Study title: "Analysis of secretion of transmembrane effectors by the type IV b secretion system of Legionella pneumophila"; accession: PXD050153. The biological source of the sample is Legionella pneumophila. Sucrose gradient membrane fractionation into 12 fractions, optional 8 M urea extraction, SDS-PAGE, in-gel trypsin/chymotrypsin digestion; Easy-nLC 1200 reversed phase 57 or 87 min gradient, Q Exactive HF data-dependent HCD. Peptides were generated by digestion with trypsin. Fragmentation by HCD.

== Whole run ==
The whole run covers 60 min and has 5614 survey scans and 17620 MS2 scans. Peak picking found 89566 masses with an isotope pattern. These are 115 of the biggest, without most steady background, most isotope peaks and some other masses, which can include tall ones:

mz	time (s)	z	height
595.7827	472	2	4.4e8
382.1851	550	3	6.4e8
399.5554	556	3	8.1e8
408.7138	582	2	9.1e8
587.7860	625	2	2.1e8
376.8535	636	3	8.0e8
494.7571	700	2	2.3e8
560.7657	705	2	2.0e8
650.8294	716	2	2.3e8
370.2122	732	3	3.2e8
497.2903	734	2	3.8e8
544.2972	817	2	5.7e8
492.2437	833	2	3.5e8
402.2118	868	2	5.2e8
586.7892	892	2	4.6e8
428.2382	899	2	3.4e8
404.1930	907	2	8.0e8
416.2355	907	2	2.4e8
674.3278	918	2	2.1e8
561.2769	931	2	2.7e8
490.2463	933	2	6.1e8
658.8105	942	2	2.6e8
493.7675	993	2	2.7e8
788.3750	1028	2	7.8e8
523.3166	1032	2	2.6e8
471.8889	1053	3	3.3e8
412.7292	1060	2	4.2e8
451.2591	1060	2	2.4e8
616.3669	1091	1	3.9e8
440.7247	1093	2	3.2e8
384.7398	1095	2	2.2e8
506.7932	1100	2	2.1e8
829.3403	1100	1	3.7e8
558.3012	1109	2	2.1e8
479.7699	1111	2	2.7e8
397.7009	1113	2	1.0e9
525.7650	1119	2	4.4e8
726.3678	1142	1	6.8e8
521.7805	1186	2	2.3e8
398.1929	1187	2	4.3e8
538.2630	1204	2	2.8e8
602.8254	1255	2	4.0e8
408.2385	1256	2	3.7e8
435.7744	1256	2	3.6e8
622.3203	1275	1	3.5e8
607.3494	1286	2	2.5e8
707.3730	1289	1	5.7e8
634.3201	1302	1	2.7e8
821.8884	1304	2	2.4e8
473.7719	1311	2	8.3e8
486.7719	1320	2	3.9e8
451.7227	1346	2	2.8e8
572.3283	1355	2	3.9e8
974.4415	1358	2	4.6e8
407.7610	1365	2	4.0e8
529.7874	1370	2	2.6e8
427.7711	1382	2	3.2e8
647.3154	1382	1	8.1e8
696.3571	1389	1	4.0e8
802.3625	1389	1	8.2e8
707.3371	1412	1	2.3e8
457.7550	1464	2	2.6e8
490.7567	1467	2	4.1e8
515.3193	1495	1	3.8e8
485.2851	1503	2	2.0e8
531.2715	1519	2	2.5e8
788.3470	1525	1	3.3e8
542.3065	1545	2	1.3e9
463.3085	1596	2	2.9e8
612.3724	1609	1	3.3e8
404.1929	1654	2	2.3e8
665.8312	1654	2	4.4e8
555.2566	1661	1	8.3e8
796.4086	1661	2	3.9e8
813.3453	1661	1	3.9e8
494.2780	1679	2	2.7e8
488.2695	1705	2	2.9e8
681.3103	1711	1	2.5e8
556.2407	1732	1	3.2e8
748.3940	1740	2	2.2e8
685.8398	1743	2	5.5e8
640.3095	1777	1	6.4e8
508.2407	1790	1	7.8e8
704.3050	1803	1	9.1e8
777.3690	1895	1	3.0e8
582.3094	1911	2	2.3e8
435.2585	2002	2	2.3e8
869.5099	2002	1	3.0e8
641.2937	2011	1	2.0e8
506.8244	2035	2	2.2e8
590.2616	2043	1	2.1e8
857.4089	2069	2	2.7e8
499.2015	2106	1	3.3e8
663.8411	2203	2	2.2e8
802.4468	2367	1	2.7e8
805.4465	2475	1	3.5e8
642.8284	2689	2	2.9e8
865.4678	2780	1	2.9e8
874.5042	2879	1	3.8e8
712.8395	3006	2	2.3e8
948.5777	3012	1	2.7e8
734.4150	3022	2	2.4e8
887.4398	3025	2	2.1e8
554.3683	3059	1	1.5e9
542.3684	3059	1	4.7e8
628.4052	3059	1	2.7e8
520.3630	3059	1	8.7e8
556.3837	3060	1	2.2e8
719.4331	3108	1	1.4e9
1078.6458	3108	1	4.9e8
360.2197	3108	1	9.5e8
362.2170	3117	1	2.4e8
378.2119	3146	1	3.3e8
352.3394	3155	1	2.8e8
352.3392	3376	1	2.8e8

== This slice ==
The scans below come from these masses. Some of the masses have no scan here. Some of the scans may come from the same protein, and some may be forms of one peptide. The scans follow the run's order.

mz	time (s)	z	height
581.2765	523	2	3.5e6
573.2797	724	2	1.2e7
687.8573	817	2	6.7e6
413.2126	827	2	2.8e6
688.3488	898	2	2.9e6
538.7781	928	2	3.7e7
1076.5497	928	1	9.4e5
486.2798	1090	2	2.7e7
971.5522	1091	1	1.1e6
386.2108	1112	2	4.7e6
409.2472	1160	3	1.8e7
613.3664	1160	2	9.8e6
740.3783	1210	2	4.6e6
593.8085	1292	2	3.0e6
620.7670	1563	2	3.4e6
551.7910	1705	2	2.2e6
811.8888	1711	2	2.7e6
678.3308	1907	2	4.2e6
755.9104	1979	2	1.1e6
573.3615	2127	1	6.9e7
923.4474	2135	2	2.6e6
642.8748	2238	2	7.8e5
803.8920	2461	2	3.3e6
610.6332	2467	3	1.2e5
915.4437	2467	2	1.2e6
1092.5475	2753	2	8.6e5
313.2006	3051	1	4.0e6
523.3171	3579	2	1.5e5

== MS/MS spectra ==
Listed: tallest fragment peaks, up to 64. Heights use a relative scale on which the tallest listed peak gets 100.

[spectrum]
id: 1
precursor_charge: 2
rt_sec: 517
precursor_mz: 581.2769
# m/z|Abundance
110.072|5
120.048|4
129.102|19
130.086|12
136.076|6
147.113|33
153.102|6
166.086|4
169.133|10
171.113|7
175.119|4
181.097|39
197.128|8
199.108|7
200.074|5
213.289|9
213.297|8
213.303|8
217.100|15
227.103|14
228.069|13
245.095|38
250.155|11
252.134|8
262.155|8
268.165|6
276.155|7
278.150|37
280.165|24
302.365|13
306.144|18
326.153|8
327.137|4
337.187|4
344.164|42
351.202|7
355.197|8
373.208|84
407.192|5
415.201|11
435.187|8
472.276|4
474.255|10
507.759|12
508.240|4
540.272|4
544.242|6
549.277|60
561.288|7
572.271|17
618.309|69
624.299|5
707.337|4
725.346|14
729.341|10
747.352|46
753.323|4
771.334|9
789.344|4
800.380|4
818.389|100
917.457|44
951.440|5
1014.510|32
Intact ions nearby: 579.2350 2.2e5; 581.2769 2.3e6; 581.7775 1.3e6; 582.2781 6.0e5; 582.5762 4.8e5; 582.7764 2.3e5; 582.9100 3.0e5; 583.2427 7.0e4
Labelled peaks:
147.113	y1
276.155	y2
373.208	y3
474.255	y4
561.288	y5
618.309	y6
747.352	y7
818.389	y8
917.457	y9
1014.510	y10
507.759	y10 2+
245.095	b2
344.164	b3
415.201	b4
544.242	b5
789.344	b8
129.102	y1-H2O
130.086	y1-NH3
355.197	y3-H2O
729.341	y7-H2O
800.380	y8-H2O
181.097	b2-CH4SO
280.165	b3-CH4SO
326.153	b3-H2O
351.202	b4-CH4SO
624.299	b7-CH4SO
725.346	b8-CH4SO
771.334	b8-H2O
951.440	b10-CH4SO
120.048	a1
217.100	a2
549.277	precursor-CH4SO 2+
572.271	precursor-H2O 2+
169.133	internal-PV-CO
171.113	internal-VA
197.128	internal-PV
199.108	internal-TP
227.103	internal-PE
268.165	internal-PVA
Candidate: M(ox)PVAEGSTPEK
Match probability: 0.99
Protein: Cytochrome c4 (JBJ86_11615, A0AAN5T1E8)

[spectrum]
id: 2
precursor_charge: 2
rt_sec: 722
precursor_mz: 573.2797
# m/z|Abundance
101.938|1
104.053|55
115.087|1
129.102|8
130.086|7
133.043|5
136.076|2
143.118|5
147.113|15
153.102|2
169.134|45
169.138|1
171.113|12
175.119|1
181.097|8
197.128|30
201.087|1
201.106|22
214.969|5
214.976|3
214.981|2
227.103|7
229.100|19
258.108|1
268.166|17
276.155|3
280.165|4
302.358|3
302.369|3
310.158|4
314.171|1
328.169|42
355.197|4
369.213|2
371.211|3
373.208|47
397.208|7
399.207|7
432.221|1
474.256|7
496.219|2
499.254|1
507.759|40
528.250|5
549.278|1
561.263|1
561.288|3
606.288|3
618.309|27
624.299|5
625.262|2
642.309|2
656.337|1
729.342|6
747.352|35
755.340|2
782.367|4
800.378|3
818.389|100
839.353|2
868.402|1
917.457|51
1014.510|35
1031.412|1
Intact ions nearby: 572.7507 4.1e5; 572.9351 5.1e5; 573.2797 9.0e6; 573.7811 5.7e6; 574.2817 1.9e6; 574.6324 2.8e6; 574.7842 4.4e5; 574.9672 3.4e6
Relative to scan 1, this peptide measures about 15.99 Da lighter. The peaks in common include that scan's y4, y5, y6, y7, y8, y9, y10 and y10 2+. Shifted by that mass: scan 1's b2 to 229.100, b3 to 328.169, b4 to 399.207, b5 to 528.250.
Labelled peaks:
147.113	y1
276.155	y2
373.208	y3
474.256	y4
561.288	y5
618.309	y6
747.352	y7
818.389	y8
917.457	y9
1014.510	y10
507.759	y10 2+
229.100	b2
328.169	b3
399.207	b4
528.250	b5
129.102	y1-H2O
130.086	y1-NH3
355.197	y3-H2O
729.342	y7-H2O
800.378	y8-H2O
310.158	b3-H2O
755.340	b8-H2O
201.106	a2
371.211	a4
143.118	internal-VA-CO
169.134	internal-PV-CO
171.113	internal-VA
197.128	internal-PV
201.087	internal-AE
227.103	internal-PE
258.108	internal-AEG
268.166	internal-PVA
397.208	internal-PVAE
104.053	immonium M
Candidate: MPVAEGSTPEK
Match probability: 0.99
Protein: Cytochrome c4 (JBJ86_11615, A0AAN5T1E8)

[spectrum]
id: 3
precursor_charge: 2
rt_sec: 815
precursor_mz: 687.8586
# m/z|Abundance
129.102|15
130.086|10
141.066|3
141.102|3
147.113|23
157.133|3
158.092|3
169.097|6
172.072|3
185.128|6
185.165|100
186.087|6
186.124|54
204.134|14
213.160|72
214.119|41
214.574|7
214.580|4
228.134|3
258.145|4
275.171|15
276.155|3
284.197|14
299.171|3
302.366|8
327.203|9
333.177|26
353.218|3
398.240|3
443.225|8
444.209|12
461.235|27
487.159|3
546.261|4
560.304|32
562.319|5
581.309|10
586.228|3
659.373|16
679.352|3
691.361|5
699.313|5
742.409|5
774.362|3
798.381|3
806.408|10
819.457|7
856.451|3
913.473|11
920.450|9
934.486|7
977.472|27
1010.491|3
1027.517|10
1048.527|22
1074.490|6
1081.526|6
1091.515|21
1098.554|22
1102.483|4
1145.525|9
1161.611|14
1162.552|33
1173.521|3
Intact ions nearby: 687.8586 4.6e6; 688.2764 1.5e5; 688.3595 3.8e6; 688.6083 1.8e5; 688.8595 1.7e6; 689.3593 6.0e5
Labelled peaks:
147.113	y1
276.155	y2
333.177	y3
461.235	y4
560.304	y5
659.373	y6
806.408	y7
920.450	y8
977.472	y9
1091.515	y10
546.261	y10 2+
1162.552	y11
213.160	b2
284.197	b3
398.240	b4
129.102	y1-H2O
130.086	y1-NH3
258.145	y2-H2O
443.225	y4-H2O
444.209	y4-NH3
742.409	y7-CH4SO
856.451	y8-CH4SO
913.473	y9-CH4SO
1027.517	y10-CH4SO
1074.490	y10-NH3
1098.554	y11-CH4SO
1145.525	y11-NH3
699.313	b7-NH3
798.381	b8-NH3
185.165	a2
157.133	internal-LA-CO
158.092	internal-AN-CO
172.072	internal-NG
185.128	internal-LA
186.087	internal-AN
228.134	internal-VQ
299.171	internal-LAN
327.203	internal-VVQ
Candidate: VLANGNM(ox)VVQGEK
Match probability: 0.99
Protein: Flagellar L-ring protein (flgH, Q5ZW65)

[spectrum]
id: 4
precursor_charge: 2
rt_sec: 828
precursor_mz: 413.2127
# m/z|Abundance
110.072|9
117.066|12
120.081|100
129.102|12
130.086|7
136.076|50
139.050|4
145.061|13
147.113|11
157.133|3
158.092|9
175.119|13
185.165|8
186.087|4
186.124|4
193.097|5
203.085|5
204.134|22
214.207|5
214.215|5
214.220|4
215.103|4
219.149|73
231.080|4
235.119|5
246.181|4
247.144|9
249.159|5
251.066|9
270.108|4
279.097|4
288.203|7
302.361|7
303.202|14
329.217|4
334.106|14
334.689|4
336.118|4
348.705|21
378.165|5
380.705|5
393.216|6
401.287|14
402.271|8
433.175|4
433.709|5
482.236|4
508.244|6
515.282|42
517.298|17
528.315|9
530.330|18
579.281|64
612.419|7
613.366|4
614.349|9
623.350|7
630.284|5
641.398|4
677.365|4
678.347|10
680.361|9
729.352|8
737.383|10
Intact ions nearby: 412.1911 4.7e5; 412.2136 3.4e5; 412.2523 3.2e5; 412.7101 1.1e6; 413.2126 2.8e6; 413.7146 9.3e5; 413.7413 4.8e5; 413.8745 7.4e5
Labelled peaks:
147.113	y1
246.181	y2
393.216	y3
508.244	y4
579.281	y5
678.347	y6
247.144	b2
129.102	y1-H2O
130.086	y1-NH3
329.217	y3-CH4SO
515.282	y5-CH4SO
614.349	y6-CH4SO
219.149	a2
334.106	internal-ADM(ox)
433.175	internal-VADM(ox)
120.081	immonium F
Candidate: FVADM(ox)VK
Match probability: 0.99
Protein: Chromosomal replication initiator protein DnaA (dnaA, Q5ZZK8)

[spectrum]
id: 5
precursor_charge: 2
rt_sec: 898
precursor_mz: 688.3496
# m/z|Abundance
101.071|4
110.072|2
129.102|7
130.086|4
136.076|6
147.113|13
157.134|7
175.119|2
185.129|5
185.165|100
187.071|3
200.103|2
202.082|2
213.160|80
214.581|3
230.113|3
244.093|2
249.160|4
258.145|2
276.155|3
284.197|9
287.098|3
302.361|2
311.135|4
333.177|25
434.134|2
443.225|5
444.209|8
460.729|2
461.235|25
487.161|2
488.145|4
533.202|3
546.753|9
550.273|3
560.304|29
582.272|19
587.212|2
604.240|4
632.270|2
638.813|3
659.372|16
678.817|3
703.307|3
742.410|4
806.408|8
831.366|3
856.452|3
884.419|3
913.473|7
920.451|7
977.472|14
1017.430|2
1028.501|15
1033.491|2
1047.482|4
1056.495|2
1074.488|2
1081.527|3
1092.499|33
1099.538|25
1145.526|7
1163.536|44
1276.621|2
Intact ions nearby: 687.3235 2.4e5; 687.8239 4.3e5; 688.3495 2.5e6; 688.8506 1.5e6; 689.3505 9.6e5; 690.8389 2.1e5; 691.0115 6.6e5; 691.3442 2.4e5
Compared with scan 3, this peptide measures about 0.98 Da heavier. Recurring here: scan 3's y2, y3, y4, y5, y6, y7, y8 and y9. Moved by the same mass, divided by the ion's charge: scan 3's y10 to 1092.499, y10 2+ to 546.753, y11 to 1163.536.
Labelled peaks:
147.113	y1
276.155	y2
333.177	y3
461.235	y4
560.304	y5
659.372	y6
806.408	y7
920.451	y8
460.729	y8 2+
977.472	y9
1092.499	y10
546.753	y10 2+
1163.536	y11
582.272	y11 2+
1276.621	y12
638.813	y12 2+
213.160	b2
284.197	b3
129.102	y1-H2O
130.086	y1-NH3
258.145	y2-H2O
443.225	y4-H2O
444.209	y4-NH3
742.410	y7-CH4SO
856.452	y8-CH4SO
913.473	y9-CH4SO
1028.501	y10-CH4SO
1074.488	y10-H2O
1099.538	y11-CH4SO
1145.526	y11-H2O
550.273	y11-CH4SO 2+
185.165	a2
157.134	internal-LA-CO
185.129	internal-LA
187.071	internal-AN(deam)
244.093	internal-AN(deam)G
287.098	internal-N(deam)GN
434.134	internal-N(deam)GNM(ox)
101.071	immonium Q
Candidate: VLAN(deam)GNM(ox)VVQGEK
Match probability: 0.99
Protein: Flagellar L-ring protein (flgH, Q5ZW65)

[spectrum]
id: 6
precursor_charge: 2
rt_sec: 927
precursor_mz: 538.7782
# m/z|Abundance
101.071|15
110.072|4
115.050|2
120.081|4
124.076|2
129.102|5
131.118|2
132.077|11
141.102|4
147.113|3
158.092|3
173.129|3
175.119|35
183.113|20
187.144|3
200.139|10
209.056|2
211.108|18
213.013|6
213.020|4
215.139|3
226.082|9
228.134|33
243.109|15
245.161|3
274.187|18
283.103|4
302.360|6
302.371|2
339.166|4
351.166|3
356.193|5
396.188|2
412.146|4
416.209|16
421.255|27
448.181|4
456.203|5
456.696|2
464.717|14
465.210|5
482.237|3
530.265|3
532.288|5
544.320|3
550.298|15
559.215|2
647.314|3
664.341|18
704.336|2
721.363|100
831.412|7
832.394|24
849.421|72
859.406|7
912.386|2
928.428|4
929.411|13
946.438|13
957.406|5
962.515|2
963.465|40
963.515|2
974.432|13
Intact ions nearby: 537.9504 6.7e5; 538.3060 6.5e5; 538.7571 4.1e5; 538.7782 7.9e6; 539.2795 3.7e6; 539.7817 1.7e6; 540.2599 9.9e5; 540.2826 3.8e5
Labelled peaks:
175.119	y1
274.187	y2
421.255	y3
550.298	y4
664.341	y5
721.363	y6
849.421	y7
963.465	y8
482.237	y8 2+
228.134	b2
356.193	b3
158.092	y1-NH3
532.288	y4-H2O
647.314	y5-NH3
704.336	y6-NH3
831.412	y7-H2O
832.394	y7-NH3
416.209	y7-H2O 2+
946.438	y8-NH3
211.108	b2-NH3
339.166	b3-NH3
396.188	b4-NH3
200.139	a2
530.265	precursor-NH3 2+
243.109	internal-NQ
448.181	internal-GNEF
101.071	immonium Q
120.081	immonium F
Candidate: INQGNEFVR
Match probability: 0.99
Protein: Flagellar L-ring protein (flgH, Q5ZW65)

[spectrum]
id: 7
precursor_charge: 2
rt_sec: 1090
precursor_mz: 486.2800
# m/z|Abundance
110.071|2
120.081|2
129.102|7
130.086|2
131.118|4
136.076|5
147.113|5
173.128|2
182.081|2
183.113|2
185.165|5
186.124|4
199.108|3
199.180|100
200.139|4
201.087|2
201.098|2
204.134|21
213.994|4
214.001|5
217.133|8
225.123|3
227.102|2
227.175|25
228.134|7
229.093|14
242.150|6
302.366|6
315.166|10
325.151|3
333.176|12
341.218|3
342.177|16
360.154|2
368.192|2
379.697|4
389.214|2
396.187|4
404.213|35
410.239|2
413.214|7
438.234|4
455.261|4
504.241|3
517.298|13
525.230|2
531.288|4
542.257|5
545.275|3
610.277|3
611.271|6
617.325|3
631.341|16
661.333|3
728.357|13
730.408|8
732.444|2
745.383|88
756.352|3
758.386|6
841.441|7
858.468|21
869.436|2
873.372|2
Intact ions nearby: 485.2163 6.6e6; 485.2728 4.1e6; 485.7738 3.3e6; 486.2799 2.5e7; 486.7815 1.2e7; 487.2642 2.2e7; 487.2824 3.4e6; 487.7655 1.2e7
Labelled peaks:
147.113	y1
204.134	y2
333.176	y3
404.213	y4
517.298	y5
631.341	y6
745.383	y7
858.468	y8
227.175	b2
341.218	b3
455.261	b4
129.102	y1-H2O
130.086	y1-NH3
186.124	y2-H2O
315.166	y3-H2O
728.357	y7-NH3
841.441	y8-NH3
438.234	b4-NH3
199.180	a2
200.139	internal-LN-CO
201.087	internal-AE
201.098	internal-NN-CO
228.134	internal-LN
229.093	internal-NN
342.177	internal-LNN
413.214	internal-NNIA
Candidate: LLNNIAEGK
Match probability: 0.99
Protein: S1/P1 nuclease (JBK99_01845, A0AAN5PXX8)

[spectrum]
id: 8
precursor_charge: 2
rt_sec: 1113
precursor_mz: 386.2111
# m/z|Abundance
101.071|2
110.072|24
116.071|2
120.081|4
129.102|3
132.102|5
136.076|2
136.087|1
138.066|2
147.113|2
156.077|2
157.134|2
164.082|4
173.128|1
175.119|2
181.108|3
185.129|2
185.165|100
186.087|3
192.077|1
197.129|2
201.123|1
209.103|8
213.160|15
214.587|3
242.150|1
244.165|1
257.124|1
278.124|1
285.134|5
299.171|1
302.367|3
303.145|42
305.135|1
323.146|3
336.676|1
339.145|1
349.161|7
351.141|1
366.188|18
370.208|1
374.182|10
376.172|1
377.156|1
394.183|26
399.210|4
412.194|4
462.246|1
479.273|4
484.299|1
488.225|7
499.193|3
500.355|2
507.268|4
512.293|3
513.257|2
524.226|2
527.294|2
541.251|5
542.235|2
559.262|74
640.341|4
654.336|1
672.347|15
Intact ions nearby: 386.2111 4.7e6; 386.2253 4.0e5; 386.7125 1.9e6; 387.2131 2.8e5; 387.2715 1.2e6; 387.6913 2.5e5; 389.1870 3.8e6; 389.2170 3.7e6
Labelled peaks:
303.145	y2
374.182	y3
488.225	y4
559.262	y5
672.347	y6
336.676	y6 2+
213.160	b2
285.134	y2-H2O
542.235	y5-NH3
185.165	a2
157.134	internal-IA-CO
181.108	internal-AH-CO
185.129	internal-IA
186.087	internal-AN
209.103	internal-AH
257.124	internal-ANA
299.171	internal-IAN
323.146	internal-NAH
370.208	internal-IANA
394.183	internal-ANAH
110.072	immonium H
120.081	immonium F
Candidate: VIANAHF
Match probability: 0.99
Protein: Chromosomal replication initiator protein DnaA (dnaA, Q5ZZK8)

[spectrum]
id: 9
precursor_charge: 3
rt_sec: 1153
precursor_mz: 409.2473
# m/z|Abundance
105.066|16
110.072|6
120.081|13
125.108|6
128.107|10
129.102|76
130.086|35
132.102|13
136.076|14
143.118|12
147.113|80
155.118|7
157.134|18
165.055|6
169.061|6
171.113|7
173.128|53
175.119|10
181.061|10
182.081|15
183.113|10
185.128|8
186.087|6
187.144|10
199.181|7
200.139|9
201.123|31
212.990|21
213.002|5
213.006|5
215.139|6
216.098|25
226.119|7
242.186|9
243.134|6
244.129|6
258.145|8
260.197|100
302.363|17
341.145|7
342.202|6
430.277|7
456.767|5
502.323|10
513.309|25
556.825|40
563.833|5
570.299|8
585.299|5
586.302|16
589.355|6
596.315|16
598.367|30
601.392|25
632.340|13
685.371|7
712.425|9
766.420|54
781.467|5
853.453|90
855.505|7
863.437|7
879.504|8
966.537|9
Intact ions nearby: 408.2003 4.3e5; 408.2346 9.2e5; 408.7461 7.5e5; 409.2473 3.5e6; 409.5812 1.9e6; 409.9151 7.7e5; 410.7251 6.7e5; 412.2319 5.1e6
Labelled peaks:
147.113	y1
260.197	y2
855.505	y7
513.309	y9 2+
556.825	y10 2+
201.123	b2
258.145	b3
966.537	b9
129.102	y1-H2O
130.086	y1-NH3
242.186	y2-H2O
183.113	b2-H2O
173.128	a2
341.145	internal-PQD
Candidate: LSGIVRPQDIK
Match probability: 0.99
Protein: Flagellar L-ring protein (flgH, Q5ZW65)

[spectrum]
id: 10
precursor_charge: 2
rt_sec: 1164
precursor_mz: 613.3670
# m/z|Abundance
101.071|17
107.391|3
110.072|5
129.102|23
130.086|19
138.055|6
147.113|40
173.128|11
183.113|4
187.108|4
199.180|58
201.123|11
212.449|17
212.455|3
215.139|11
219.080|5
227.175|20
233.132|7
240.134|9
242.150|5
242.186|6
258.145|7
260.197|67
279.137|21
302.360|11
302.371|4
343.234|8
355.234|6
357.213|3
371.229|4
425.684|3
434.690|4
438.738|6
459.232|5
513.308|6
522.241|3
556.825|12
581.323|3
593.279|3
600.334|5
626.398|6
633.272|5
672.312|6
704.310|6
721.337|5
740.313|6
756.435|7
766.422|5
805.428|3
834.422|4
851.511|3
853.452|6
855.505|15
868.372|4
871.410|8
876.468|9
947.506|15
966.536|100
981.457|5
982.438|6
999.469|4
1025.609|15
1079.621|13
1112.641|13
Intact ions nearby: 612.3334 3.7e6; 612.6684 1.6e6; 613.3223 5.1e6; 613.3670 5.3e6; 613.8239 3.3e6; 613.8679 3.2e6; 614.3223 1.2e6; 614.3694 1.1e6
The same neutral mass as scan 9, at another charge and at about the same time. Recurring here: that scan's b2, b3, b9, y1, y2, y7, y9 2+ and y10 2+.
Labelled peaks:
147.113	y1
260.197	y2
600.334	y5
756.435	y6
855.505	y7
1025.609	y9
513.308	y9 2+
1112.641	y10
556.825	y10 2+
201.123	b2
258.145	b3
371.229	b4
626.398	b6
851.511	b8
966.536	b9
1079.621	b10
129.102	y1-H2O
130.086	y1-NH3
242.186	y2-H2O
357.213	y3-H2O
183.113	b2-H2O
240.134	b3-H2O
173.128	a2
343.234	a4
101.071	immonium Q
Candidate: LSGIVRPQDIK
Match probability: 0.99
Protein: Flagellar L-ring protein (flgH, Q5ZW65)

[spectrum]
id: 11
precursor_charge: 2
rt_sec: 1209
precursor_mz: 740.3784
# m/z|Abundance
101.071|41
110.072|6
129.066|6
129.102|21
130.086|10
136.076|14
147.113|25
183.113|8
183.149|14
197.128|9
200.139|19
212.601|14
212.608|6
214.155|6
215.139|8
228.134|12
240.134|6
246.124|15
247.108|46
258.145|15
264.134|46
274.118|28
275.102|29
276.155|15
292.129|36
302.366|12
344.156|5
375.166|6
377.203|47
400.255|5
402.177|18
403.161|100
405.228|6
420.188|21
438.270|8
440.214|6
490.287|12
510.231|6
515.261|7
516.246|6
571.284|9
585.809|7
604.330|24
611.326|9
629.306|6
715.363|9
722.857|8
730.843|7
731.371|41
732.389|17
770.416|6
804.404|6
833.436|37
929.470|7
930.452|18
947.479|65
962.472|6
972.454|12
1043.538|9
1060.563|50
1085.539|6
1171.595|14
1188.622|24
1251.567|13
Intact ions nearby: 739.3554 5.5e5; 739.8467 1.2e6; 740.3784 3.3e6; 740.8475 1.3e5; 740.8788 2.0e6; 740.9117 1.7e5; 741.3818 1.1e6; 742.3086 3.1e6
Labelled peaks:
147.113	y1
276.155	y2
377.203	y3
490.287	y4
604.330	y5
732.389	y6
833.436	y7
947.479	y8
1060.563	y9
1188.622	y10
292.129	b2
420.188	b3
129.102	y1-H2O
130.086	y1-NH3
258.145	y2-H2O
715.363	y6-NH3
929.470	y8-H2O
930.452	y8-NH3
1043.538	y9-NH3
1171.595	y10-NH3
585.809	y10-H2O 2+
274.118	b2-H2O
275.102	b2-NH3
402.177	b3-H2O
403.161	b3-NH3
515.261	b4-H2O
516.246	b4-NH3
629.306	b5-H2O
972.454	b8-H2O
1085.539	b9-H2O
101.071	a1
264.134	a2
731.371	precursor-H2O 2+
197.128	internal-IT-H2O
215.139	internal-IT
344.156	internal-NTQ
136.076	immonium Y
Candidate: QYQLNTQNITEK
Match probability: 0.99
Protein: S1/P1 nuclease (JBK99_01845, A0AAN5PXX8)
Probably co-isolated: QVDSSSANGIDMVR, charge 2, m/z 739.85; its peaks: b2 228.134, y3 405.228, y7 804.404, y9 962.472, y12 1251.567

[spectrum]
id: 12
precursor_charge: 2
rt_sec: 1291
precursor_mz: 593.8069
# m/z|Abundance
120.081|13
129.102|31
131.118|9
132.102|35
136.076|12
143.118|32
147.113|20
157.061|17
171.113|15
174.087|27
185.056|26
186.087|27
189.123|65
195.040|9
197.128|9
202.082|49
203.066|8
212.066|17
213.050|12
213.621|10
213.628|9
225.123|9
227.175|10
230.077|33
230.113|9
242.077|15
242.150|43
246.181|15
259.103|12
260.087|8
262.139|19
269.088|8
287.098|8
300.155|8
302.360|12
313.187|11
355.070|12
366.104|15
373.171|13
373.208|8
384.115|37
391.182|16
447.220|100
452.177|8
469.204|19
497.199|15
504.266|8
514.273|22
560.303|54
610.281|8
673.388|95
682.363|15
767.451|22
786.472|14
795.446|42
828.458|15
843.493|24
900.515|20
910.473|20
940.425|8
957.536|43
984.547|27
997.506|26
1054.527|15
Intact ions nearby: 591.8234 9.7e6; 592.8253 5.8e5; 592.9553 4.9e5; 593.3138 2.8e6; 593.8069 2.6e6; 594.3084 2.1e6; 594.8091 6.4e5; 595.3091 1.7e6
Labelled peaks:
147.113	y1
262.139	y2
447.220	y4
560.303	y5
673.388	y6
786.472	y7
843.493	y8
900.515	y9
957.536	y10
230.077	b2
287.098	b3
129.102	y1-H2O
373.171	y3-NH3
212.066	b2-H2O
213.050	b2-NH3
269.088	b3-H2O
384.115	b5-NH3
497.199	b6-NH3
610.281	b7-NH3
202.082	a2
259.103	a3
143.118	internal-GI-CO
171.113	internal-GI
186.087	internal-GQ
227.175	internal-IL
Candidate: DNGGGILIGQDK
Match probability: 0.99
Protein: S1/P1 nuclease (JBK99_01845, A0AAN5PXX8)

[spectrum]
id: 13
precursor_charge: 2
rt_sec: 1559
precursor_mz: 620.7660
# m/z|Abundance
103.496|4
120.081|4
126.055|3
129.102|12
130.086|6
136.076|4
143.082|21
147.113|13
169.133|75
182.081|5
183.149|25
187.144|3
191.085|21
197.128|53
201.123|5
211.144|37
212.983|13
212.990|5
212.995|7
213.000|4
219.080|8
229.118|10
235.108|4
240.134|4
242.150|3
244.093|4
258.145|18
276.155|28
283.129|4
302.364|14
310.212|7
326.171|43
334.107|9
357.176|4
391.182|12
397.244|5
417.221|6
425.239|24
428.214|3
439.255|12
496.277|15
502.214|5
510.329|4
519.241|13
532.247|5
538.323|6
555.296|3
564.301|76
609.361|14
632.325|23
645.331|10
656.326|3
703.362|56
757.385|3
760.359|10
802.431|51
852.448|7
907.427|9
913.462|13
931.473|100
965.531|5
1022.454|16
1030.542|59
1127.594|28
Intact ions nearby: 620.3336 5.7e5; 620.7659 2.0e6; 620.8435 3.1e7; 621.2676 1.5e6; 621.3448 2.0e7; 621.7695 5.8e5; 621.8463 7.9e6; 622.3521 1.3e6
Labelled peaks:
417.221	y3
532.247	y4
645.331	y5
760.359	y6
907.427	y7
1022.454	y8
219.080	b2
334.107	b3
191.085	a2
120.081	immonium F
Candidate: SMDFDLDNQR
Match probability: 0.90
Protein: Flagellar L-ring protein (flgH, Q5ZW65)

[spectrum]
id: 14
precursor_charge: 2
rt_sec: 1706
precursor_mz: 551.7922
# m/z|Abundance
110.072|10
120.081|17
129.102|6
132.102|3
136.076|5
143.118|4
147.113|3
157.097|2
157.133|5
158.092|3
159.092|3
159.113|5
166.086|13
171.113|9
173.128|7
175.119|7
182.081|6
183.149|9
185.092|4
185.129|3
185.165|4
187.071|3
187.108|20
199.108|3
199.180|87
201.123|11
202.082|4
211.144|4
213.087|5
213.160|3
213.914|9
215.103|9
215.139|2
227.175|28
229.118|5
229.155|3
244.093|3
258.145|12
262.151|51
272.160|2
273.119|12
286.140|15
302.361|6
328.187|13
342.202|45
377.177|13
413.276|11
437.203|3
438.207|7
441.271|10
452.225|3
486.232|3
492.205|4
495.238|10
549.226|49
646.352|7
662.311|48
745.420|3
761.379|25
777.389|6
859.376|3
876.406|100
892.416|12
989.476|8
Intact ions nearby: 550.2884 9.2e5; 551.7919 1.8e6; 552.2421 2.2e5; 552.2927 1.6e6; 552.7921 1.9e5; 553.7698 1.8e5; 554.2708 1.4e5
Labelled peaks:
175.119	y1
262.151	y2
377.177	y3
492.205	y4
549.226	y5
662.311	y6
761.379	y7
876.406	y8
227.175	b2
342.202	b3
441.271	b4
158.092	y1-NH3
859.376	y8-NH3
199.180	a2
413.276	a4
143.118	internal-LG-CO
171.113	internal-LG
185.165	internal-VL-CO
187.108	internal-DV-CO
201.123	internal-ID-CO
213.160	internal-VL
215.103	internal-DV
229.118	internal-ID
286.140	internal-LGD
328.187	internal-IDV
Candidate: LIDVLGDDSR
Match probability: 0.99
Protein: Histidine--tRNA ligase (hisS, Q5ZV96)

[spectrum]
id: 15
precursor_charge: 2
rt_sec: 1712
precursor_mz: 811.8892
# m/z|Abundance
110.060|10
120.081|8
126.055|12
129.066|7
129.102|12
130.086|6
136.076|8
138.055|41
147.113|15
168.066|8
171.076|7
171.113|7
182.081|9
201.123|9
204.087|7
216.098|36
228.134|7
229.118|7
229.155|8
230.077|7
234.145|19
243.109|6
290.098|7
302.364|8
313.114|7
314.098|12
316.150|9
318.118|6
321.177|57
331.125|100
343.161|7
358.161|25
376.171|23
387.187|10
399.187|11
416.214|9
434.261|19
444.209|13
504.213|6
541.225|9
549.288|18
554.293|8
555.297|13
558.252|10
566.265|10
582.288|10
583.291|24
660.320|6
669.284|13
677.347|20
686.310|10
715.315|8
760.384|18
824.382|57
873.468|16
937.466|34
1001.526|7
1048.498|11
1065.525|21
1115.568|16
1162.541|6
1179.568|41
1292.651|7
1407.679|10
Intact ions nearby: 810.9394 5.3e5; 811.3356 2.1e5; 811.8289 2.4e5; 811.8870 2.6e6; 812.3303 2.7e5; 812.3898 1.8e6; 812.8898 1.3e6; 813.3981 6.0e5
Labelled peaks:
147.113	y1
234.145	y2
321.177	y3
434.261	y4
549.288	y5
677.347	y6
824.382	y7
937.466	y8
1065.525	y9
1179.568	y10
1292.651	y11
1407.679	y12
216.098	b2
331.125	b3
444.209	b4
558.252	b5
686.310	b6
129.102	y1-H2O
130.086	y1-NH3
660.320	y6-NH3
760.384	y7-CH4SO
873.468	y8-CH4SO
1001.526	y9-CH4SO
1048.498	y9-NH3
1115.568	y10-CH4SO
1162.541	y10-NH3
313.114	b3-H2O
314.098	b3-NH3
541.225	b5-NH3
669.284	b6-NH3
416.214	a4
201.123	internal-IS
228.134	internal-LN
229.118	internal-DL
230.077	internal-ND
243.109	internal-NQ
316.150	internal-DIS
343.161	internal-NDL
504.213	internal-IM(ox)QD
Candidate: TNDLNQIM(ox)QDISSK
Match probability: 0.99
Protein: Cytochrome c4 (JBJ86_11615, A0AAN5T1E8)

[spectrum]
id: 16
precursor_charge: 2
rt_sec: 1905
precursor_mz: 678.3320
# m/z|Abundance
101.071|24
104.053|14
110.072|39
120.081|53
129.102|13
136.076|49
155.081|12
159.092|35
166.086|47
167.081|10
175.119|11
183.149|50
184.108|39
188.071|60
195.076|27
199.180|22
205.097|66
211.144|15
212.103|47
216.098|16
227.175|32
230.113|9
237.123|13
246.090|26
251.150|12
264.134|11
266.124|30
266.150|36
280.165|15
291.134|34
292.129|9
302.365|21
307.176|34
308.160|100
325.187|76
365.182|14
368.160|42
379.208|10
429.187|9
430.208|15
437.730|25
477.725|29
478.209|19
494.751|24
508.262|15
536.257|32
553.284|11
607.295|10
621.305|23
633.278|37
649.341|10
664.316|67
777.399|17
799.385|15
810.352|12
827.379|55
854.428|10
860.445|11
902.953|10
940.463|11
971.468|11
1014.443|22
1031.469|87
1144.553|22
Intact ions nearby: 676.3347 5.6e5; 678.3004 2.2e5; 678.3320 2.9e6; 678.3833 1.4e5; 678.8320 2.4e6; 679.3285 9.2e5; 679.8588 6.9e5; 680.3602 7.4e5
Labelled peaks:
205.097	y1
368.160	y2
633.278	y4
1031.469	y8
1144.553	y9
621.305	y10 2+
212.103	b2
325.187	b3
860.445	b8
494.751	b9 2+
478.209	y3-H2O
1014.443	y8-NH3
195.076	b2-NH3
307.176	b3-H2O
308.160	b3-NH3
365.182	b4-NH3
971.468	b9-NH3
184.108	a2
183.149	internal-PI-CO
211.144	internal-PI
251.150	internal-LH
264.134	internal-QY-CO
266.124	internal-HQ
292.129	internal-QY
379.208	internal-LHQ
429.187	internal-HQY
101.071	immonium Q
110.072	immonium H
136.076	immonium Y
159.092	immonium W
Candidate: NPIGNNLHQYW
Match probability: 0.99
Protein: S1/P1 nuclease (JBK99_01845, A0AAN5PXX8)

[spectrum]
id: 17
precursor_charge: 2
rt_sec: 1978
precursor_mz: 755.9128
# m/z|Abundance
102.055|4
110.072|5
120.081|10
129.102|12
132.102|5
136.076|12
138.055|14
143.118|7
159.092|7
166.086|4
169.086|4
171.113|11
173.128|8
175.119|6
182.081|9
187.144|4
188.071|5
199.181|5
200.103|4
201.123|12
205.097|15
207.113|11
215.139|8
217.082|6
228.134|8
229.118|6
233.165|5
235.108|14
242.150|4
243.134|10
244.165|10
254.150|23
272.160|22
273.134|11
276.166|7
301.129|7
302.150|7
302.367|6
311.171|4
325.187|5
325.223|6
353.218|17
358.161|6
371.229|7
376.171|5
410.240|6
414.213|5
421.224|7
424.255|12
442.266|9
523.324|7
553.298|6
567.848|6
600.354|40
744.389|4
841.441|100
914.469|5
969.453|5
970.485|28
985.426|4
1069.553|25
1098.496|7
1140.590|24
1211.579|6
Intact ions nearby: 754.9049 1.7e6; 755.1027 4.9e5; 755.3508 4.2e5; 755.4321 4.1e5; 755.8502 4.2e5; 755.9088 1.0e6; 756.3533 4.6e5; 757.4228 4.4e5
Labelled peaks:
175.119	y1
276.166	y2
744.389	y6
841.441	y7
421.224	y7 2+
970.485	y8
1069.553	y9
1140.590	y10
171.113	b2
272.160	b3
371.229	b4
442.266	b5
254.150	b3-H2O
353.218	b4-H2O
424.255	b5-H2O
523.324	b6-H2O
143.118	a2
244.165	a3
173.128	internal-TV-CO
187.144	internal-LT-CO
201.123	internal-TV
215.139	internal-LT
229.118	internal-VE
243.134	internal-EL
102.055	immonium E
Candidate: GLTVAVEPPELETR
Match probability: 0.99
Protein: Chromosomal replication initiator protein DnaA (dnaA, Q5ZZK8)

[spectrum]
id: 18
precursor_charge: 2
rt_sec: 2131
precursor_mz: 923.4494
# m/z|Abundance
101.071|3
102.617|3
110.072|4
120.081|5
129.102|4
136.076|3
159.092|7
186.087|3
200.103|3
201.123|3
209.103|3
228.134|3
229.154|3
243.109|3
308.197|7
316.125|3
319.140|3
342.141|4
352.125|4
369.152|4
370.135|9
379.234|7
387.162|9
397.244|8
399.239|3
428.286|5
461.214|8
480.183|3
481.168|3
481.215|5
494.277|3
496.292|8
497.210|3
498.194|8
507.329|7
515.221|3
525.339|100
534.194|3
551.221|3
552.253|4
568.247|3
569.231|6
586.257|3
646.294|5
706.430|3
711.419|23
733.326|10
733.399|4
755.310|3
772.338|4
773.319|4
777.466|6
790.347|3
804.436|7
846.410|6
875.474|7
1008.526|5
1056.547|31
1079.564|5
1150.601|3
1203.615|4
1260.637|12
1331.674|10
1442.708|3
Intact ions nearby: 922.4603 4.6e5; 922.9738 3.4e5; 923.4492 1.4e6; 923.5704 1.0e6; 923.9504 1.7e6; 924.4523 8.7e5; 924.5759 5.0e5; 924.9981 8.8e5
Labelled peaks:
461.214	y4
646.294	y6
733.326	y7
846.410	y8
1056.547	y10
1203.615	y11
1260.637	y12
1331.674	y13
316.125	b4
387.162	b5
515.221	b6
586.257	b7
790.347	b9
1442.708	y14-NH3
369.152	b5-H2O
370.135	b5-NH3
497.210	b6-H2O
498.194	b6-NH3
568.247	b7-H2O
569.231	b7-NH3
772.338	b9-H2O
773.319	b9-NH3
243.109	internal-GNA
101.071	immonium Q
110.072	immonium H
120.081	immonium F
136.076	immonium Y
Candidate: GSGNAQAGFPLLSGQHAAY
Match probability: 0.99
Protein: Cytochrome c4 (JBJ86_11615, A0AAN5T1E8)

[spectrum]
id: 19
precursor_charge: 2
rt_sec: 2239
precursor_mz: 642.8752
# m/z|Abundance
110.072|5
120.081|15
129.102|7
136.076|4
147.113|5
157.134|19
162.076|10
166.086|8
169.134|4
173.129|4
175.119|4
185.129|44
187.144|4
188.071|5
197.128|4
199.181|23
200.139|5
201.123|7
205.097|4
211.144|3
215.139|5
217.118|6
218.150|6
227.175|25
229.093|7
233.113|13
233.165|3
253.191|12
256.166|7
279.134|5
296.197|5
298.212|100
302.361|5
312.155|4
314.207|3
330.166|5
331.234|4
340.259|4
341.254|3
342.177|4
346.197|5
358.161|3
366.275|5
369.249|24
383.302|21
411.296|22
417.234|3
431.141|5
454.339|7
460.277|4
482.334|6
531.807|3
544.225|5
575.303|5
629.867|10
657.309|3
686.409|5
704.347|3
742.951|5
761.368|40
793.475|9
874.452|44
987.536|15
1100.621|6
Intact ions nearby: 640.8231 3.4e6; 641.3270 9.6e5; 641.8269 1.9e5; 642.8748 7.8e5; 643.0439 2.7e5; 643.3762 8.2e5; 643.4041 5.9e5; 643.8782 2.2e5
Labelled peaks:
147.113	y1
218.150	y2
331.234	y3
460.277	y4
575.303	y5
704.347	y6
761.368	y7
874.452	y8
987.536	y9
1100.621	y10
185.129	b2
298.212	b3
411.296	b4
129.102	y1-H2O
200.139	y2-H2O
201.123	y2-NH3
314.207	y3-NH3
157.134	a2
383.302	a4
199.181	internal-LI-CO
227.175	internal-LI
340.259	internal-LIL
358.161	internal-DEI
431.141	internal-GEDE
Candidate: LALILGEDEIAK
Match probability: 0.99
Protein: Histidine--tRNA ligase (hisS, Q5ZV96)

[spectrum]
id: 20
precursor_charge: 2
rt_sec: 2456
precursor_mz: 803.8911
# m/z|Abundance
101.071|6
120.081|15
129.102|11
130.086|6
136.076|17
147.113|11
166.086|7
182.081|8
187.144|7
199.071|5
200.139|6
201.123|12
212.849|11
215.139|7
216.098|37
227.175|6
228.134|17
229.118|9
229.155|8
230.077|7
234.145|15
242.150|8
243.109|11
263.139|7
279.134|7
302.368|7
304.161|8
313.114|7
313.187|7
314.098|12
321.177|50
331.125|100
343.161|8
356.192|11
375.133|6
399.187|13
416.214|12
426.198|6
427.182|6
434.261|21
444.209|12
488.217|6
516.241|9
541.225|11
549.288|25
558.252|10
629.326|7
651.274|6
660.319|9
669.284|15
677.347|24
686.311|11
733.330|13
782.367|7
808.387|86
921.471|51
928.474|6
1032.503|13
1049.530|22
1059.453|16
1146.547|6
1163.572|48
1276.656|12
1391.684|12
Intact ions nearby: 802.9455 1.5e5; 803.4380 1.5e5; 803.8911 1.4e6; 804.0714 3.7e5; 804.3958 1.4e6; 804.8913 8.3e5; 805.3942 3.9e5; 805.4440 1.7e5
Against scan 15, this peptide measures about 16.00 Da lighter. Shared peaks include that scan's b5, b6, y1, y2, y3, y4, y5 and y6. Shifted by that mass: that scan's y7 to 808.387, y8 to 921.471, y9 to 1049.530, y10 to 1163.572, y11 to 1276.656.
Labelled peaks:
147.113	y1
234.145	y2
321.177	y3
434.261	y4
549.288	y5
677.347	y6
808.387	y7
921.471	y8
1049.530	y9
1163.572	y10
1276.656	y11
1391.684	y12
216.098	b2
331.125	b3
444.209	b4
558.252	b5
686.311	b6
129.102	y1-H2O
130.086	y1-NH3
660.319	y6-NH3
1032.503	y9-NH3
1146.547	y10-NH3
199.071	b2-NH3
313.114	b3-H2O
314.098	b3-NH3
426.198	b4-H2O
427.182	b4-NH3
541.225	b5-NH3
669.284	b6-NH3
782.367	b7-NH3
416.214	a4
200.139	internal-LN-CO
201.123	internal-IS
228.134	internal-LN
229.118	internal-DL
230.077	internal-ND
242.150	internal-QI
243.109	internal-NQ
343.161	internal-NDL
356.192	internal-LNQ
375.133	internal-MQD
488.217	internal-IMQD
101.071	immonium Q
Candidate: TNDLNQIMQDISSK
Match probability: 0.99
Protein: Cytochrome c4 (JBJ86_11615, A0AAN5T1E8)

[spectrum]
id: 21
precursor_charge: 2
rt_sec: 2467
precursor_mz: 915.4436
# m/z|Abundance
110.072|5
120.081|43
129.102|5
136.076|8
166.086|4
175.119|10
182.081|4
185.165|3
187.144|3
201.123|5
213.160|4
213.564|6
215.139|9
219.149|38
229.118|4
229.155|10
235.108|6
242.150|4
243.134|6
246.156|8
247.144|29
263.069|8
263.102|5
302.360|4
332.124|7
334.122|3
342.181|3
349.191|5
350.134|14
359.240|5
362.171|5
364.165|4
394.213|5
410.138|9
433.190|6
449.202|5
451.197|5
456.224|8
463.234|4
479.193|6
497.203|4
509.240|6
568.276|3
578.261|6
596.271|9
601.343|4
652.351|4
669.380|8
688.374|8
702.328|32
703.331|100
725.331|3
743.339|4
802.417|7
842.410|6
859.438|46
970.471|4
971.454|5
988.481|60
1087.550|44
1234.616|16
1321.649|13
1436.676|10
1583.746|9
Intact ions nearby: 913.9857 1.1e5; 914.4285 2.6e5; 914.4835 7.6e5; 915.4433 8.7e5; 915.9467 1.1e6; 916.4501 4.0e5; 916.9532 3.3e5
Labelled peaks:
175.119	y1
246.156	y2
359.240	y3
601.343	y5
688.374	y6
802.417	y7
859.438	y8
988.481	y9
1087.550	y10
1234.616	y11
1321.649	y12
1436.676	y13
1583.746	y14
247.144	b2
394.213	b3
509.240	b4
596.271	b5
743.339	b6
842.410	b7
971.454	b8
970.471	y9-H2O
578.261	b5-H2O
725.331	b6-H2O
219.149	a2
568.276	a5
201.123	internal-VE-CO
229.118	internal-VE
235.108	internal-SF
242.150	internal-QL
263.102	internal-FD
332.124	internal-FDS-H2O
350.134	internal-FDS
362.171	internal-VFD
449.202	internal-VFDS
497.203	internal-FDSF
120.081	immonium F
Candidate: FVFDSFVEGNSNQLAR
Match probability: 0.99
Protein: Chromosomal replication initiator protein DnaA (dnaA, Q5ZZK8)

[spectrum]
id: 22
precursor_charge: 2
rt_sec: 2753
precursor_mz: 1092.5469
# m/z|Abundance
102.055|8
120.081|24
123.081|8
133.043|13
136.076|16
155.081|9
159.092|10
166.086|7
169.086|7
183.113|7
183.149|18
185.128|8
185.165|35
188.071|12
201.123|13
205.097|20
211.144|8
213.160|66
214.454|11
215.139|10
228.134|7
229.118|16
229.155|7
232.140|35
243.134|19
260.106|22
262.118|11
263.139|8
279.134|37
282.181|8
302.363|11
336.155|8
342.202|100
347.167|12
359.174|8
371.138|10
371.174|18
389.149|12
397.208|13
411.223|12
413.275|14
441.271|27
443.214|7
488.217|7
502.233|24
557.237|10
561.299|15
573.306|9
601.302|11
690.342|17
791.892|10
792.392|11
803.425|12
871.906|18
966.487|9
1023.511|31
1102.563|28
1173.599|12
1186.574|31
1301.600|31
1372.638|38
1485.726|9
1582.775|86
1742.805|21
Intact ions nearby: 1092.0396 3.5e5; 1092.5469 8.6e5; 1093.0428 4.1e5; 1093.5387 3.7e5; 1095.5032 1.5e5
Labelled peaks:
232.140	y2
347.167	y3
561.299	y5
690.342	y6
803.425	y7
966.487	y8
1023.511	y9
1186.574	y10
1301.600	y11
1372.638	y12
1485.726	y13
1582.775	y14
791.892	y14 2+
1742.805	y15
871.906	y15 2+
213.160	b2
342.202	b3
441.271	b4
601.302	b5
185.165	a2
413.275	a4
573.306	a5
183.149	internal-PI-CO
185.128	internal-IA
201.123	internal-EV-CO
211.144	internal-PI
215.139	internal-TI
229.118	internal-EV
243.134	internal-LE
260.106	internal-VC(cam)
282.181	internal-PIA
371.138	internal-EVC(cam)-H2O
371.174	internal-C(cam)PI
389.149	internal-EVC(cam)
397.208	internal-PIAD
502.233	internal-LEVC(cam)
102.055	immonium E
133.043	immonium C(cam)
136.076	immonium Y
792.392	y14 2+ isotope
Candidate: VLEVC(cam)PIADYGYIETIDGR with an M+1 precursor
Match probability: 0.90
Protein: 30S ribosomal protein S30 (C3928_06205, A0A2S6EYT8)

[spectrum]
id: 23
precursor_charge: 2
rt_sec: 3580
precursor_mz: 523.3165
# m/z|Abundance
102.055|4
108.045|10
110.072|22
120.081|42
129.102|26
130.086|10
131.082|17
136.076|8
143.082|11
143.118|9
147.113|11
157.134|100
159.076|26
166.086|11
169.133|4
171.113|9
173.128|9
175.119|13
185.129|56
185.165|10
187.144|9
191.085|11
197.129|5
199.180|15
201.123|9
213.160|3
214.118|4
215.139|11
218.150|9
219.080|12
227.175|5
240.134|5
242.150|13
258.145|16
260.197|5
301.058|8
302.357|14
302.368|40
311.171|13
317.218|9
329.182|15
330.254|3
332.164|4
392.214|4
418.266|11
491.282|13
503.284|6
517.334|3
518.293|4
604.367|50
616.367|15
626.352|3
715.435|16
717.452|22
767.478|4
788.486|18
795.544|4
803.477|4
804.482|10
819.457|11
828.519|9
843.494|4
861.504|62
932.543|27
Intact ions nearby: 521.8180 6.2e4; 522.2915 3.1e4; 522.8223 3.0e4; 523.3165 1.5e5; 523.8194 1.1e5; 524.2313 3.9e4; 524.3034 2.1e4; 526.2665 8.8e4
Labelled peaks:
147.113	y1
218.150	y2
317.218	y3
418.266	y4
517.334	y5
604.367	y6
717.452	y7
804.482	y8
861.504	y9
932.543	y10
185.129	b2
242.150	b3
329.182	b4
129.102	y1-H2O
130.086	y1-NH3
201.123	y2-NH3
843.494	y9-H2O
311.171	b4-H2O
157.134	a2
143.118	internal-VA-CO
171.113	internal-VA
240.134	internal-GSI-H2O
258.145	internal-GSI
Candidate: LAGSISVTVAK
Match probability: 0.99
Protein: Flagellar L-ring protein (flgH, Q5ZW65)

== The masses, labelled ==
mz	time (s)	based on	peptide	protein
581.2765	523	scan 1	M(ox)PVAEGSTPEK	Cytochrome c4 (A0AAN5T1E8)
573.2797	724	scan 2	MPVAEGSTPEK	Cytochrome c4 (A0AAN5T1E8)
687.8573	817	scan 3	VLANGNM(ox)VVQGEK	flgH
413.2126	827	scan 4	FVADM(ox)VK	dnaA
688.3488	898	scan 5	VLAN(deam)GNM(ox)VVQGEK	flgH
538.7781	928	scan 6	INQGNEFVR	flgH
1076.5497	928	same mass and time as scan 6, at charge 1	INQGNEFVR	flgH
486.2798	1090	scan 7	LLNNIAEGK	S1/P1 nuclease (A0AAN5PXX8)
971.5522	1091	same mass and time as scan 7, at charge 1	LLNNIAEGK	S1/P1 nuclease (A0AAN5PXX8)
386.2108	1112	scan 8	VIANAHF	dnaA
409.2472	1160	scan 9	LSGIVRPQDIK	flgH
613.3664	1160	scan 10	LSGIVRPQDIK	flgH
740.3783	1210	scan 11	QYQLNTQNITEK	S1/P1 nuclease (A0AAN5PXX8)
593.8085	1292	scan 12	DNGGGILIGQDK	S1/P1 nuclease (A0AAN5PXX8)
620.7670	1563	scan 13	SMDFDLDNQR	flgH
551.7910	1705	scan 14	LIDVLGDDSR	hisS
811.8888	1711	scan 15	TNDLNQIM(ox)QDISSK	Cytochrome c4 (A0AAN5T1E8)
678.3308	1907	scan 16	NPIGNNLHQYW	S1/P1 nuclease (A0AAN5PXX8)
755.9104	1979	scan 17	GLTVAVEPPELETR	dnaA
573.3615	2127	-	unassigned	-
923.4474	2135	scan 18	GSGNAQAGFPLLSGQHAAY	Cytochrome c4 (A0AAN5T1E8)
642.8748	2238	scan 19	LALILGEDEIAK	hisS
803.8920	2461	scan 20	TNDLNQIMQDISSK	Cytochrome c4 (A0AAN5T1E8)
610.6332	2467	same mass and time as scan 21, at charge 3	FVFDSFVEGNSNQLAR	dnaA
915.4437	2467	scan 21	FVFDSFVEGNSNQLAR	dnaA
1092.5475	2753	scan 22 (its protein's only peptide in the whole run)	VLEVC(cam)PIADYGYIETIDGR with an M+1 precursor	30S ribosomal protein S30 (A0A2S6EYT8) (rests on one peptide)
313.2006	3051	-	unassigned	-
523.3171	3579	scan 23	LAGSISVTVAK	flgH

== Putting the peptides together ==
- Scans 1, 2, 15, 18 and 20: 3 peptides of Cytochrome c4 (JBJ86_11615, A0AAN5T1E8). These scans cover residues 99-109, 138-156 and 170-183 of its 200 residues.
- Scans 3, 5, 6, 9, 10, 13 and 23: 5 peptides of Flagellar L-ring protein (flgH, Q5ZW65). These scans cover residues 118-127, 141-164 and 168-187 of its 230 residues.
- Scans 4, 8, 17 and 21: 4 peptides of Chromosomal replication initiator protein DnaA (dnaA, Q5ZZK8). These scans cover residues 121-136, 191-197, 274-287 and 328-334 of its 452 residues.
- Scans 7, 11, 12 and 16: 4 peptides of S1/P1 nuclease (JBK99_01845, A0AAN5PXX8). These scans cover residues 177-199, 252-263 and 275-283 of its 287 residues.
- Scans 14 and 19: 2 peptides of Histidine--tRNA ligase (hisS, Q5ZV96). These scans cover residues 226-235 and 384-395 of its 426 residues.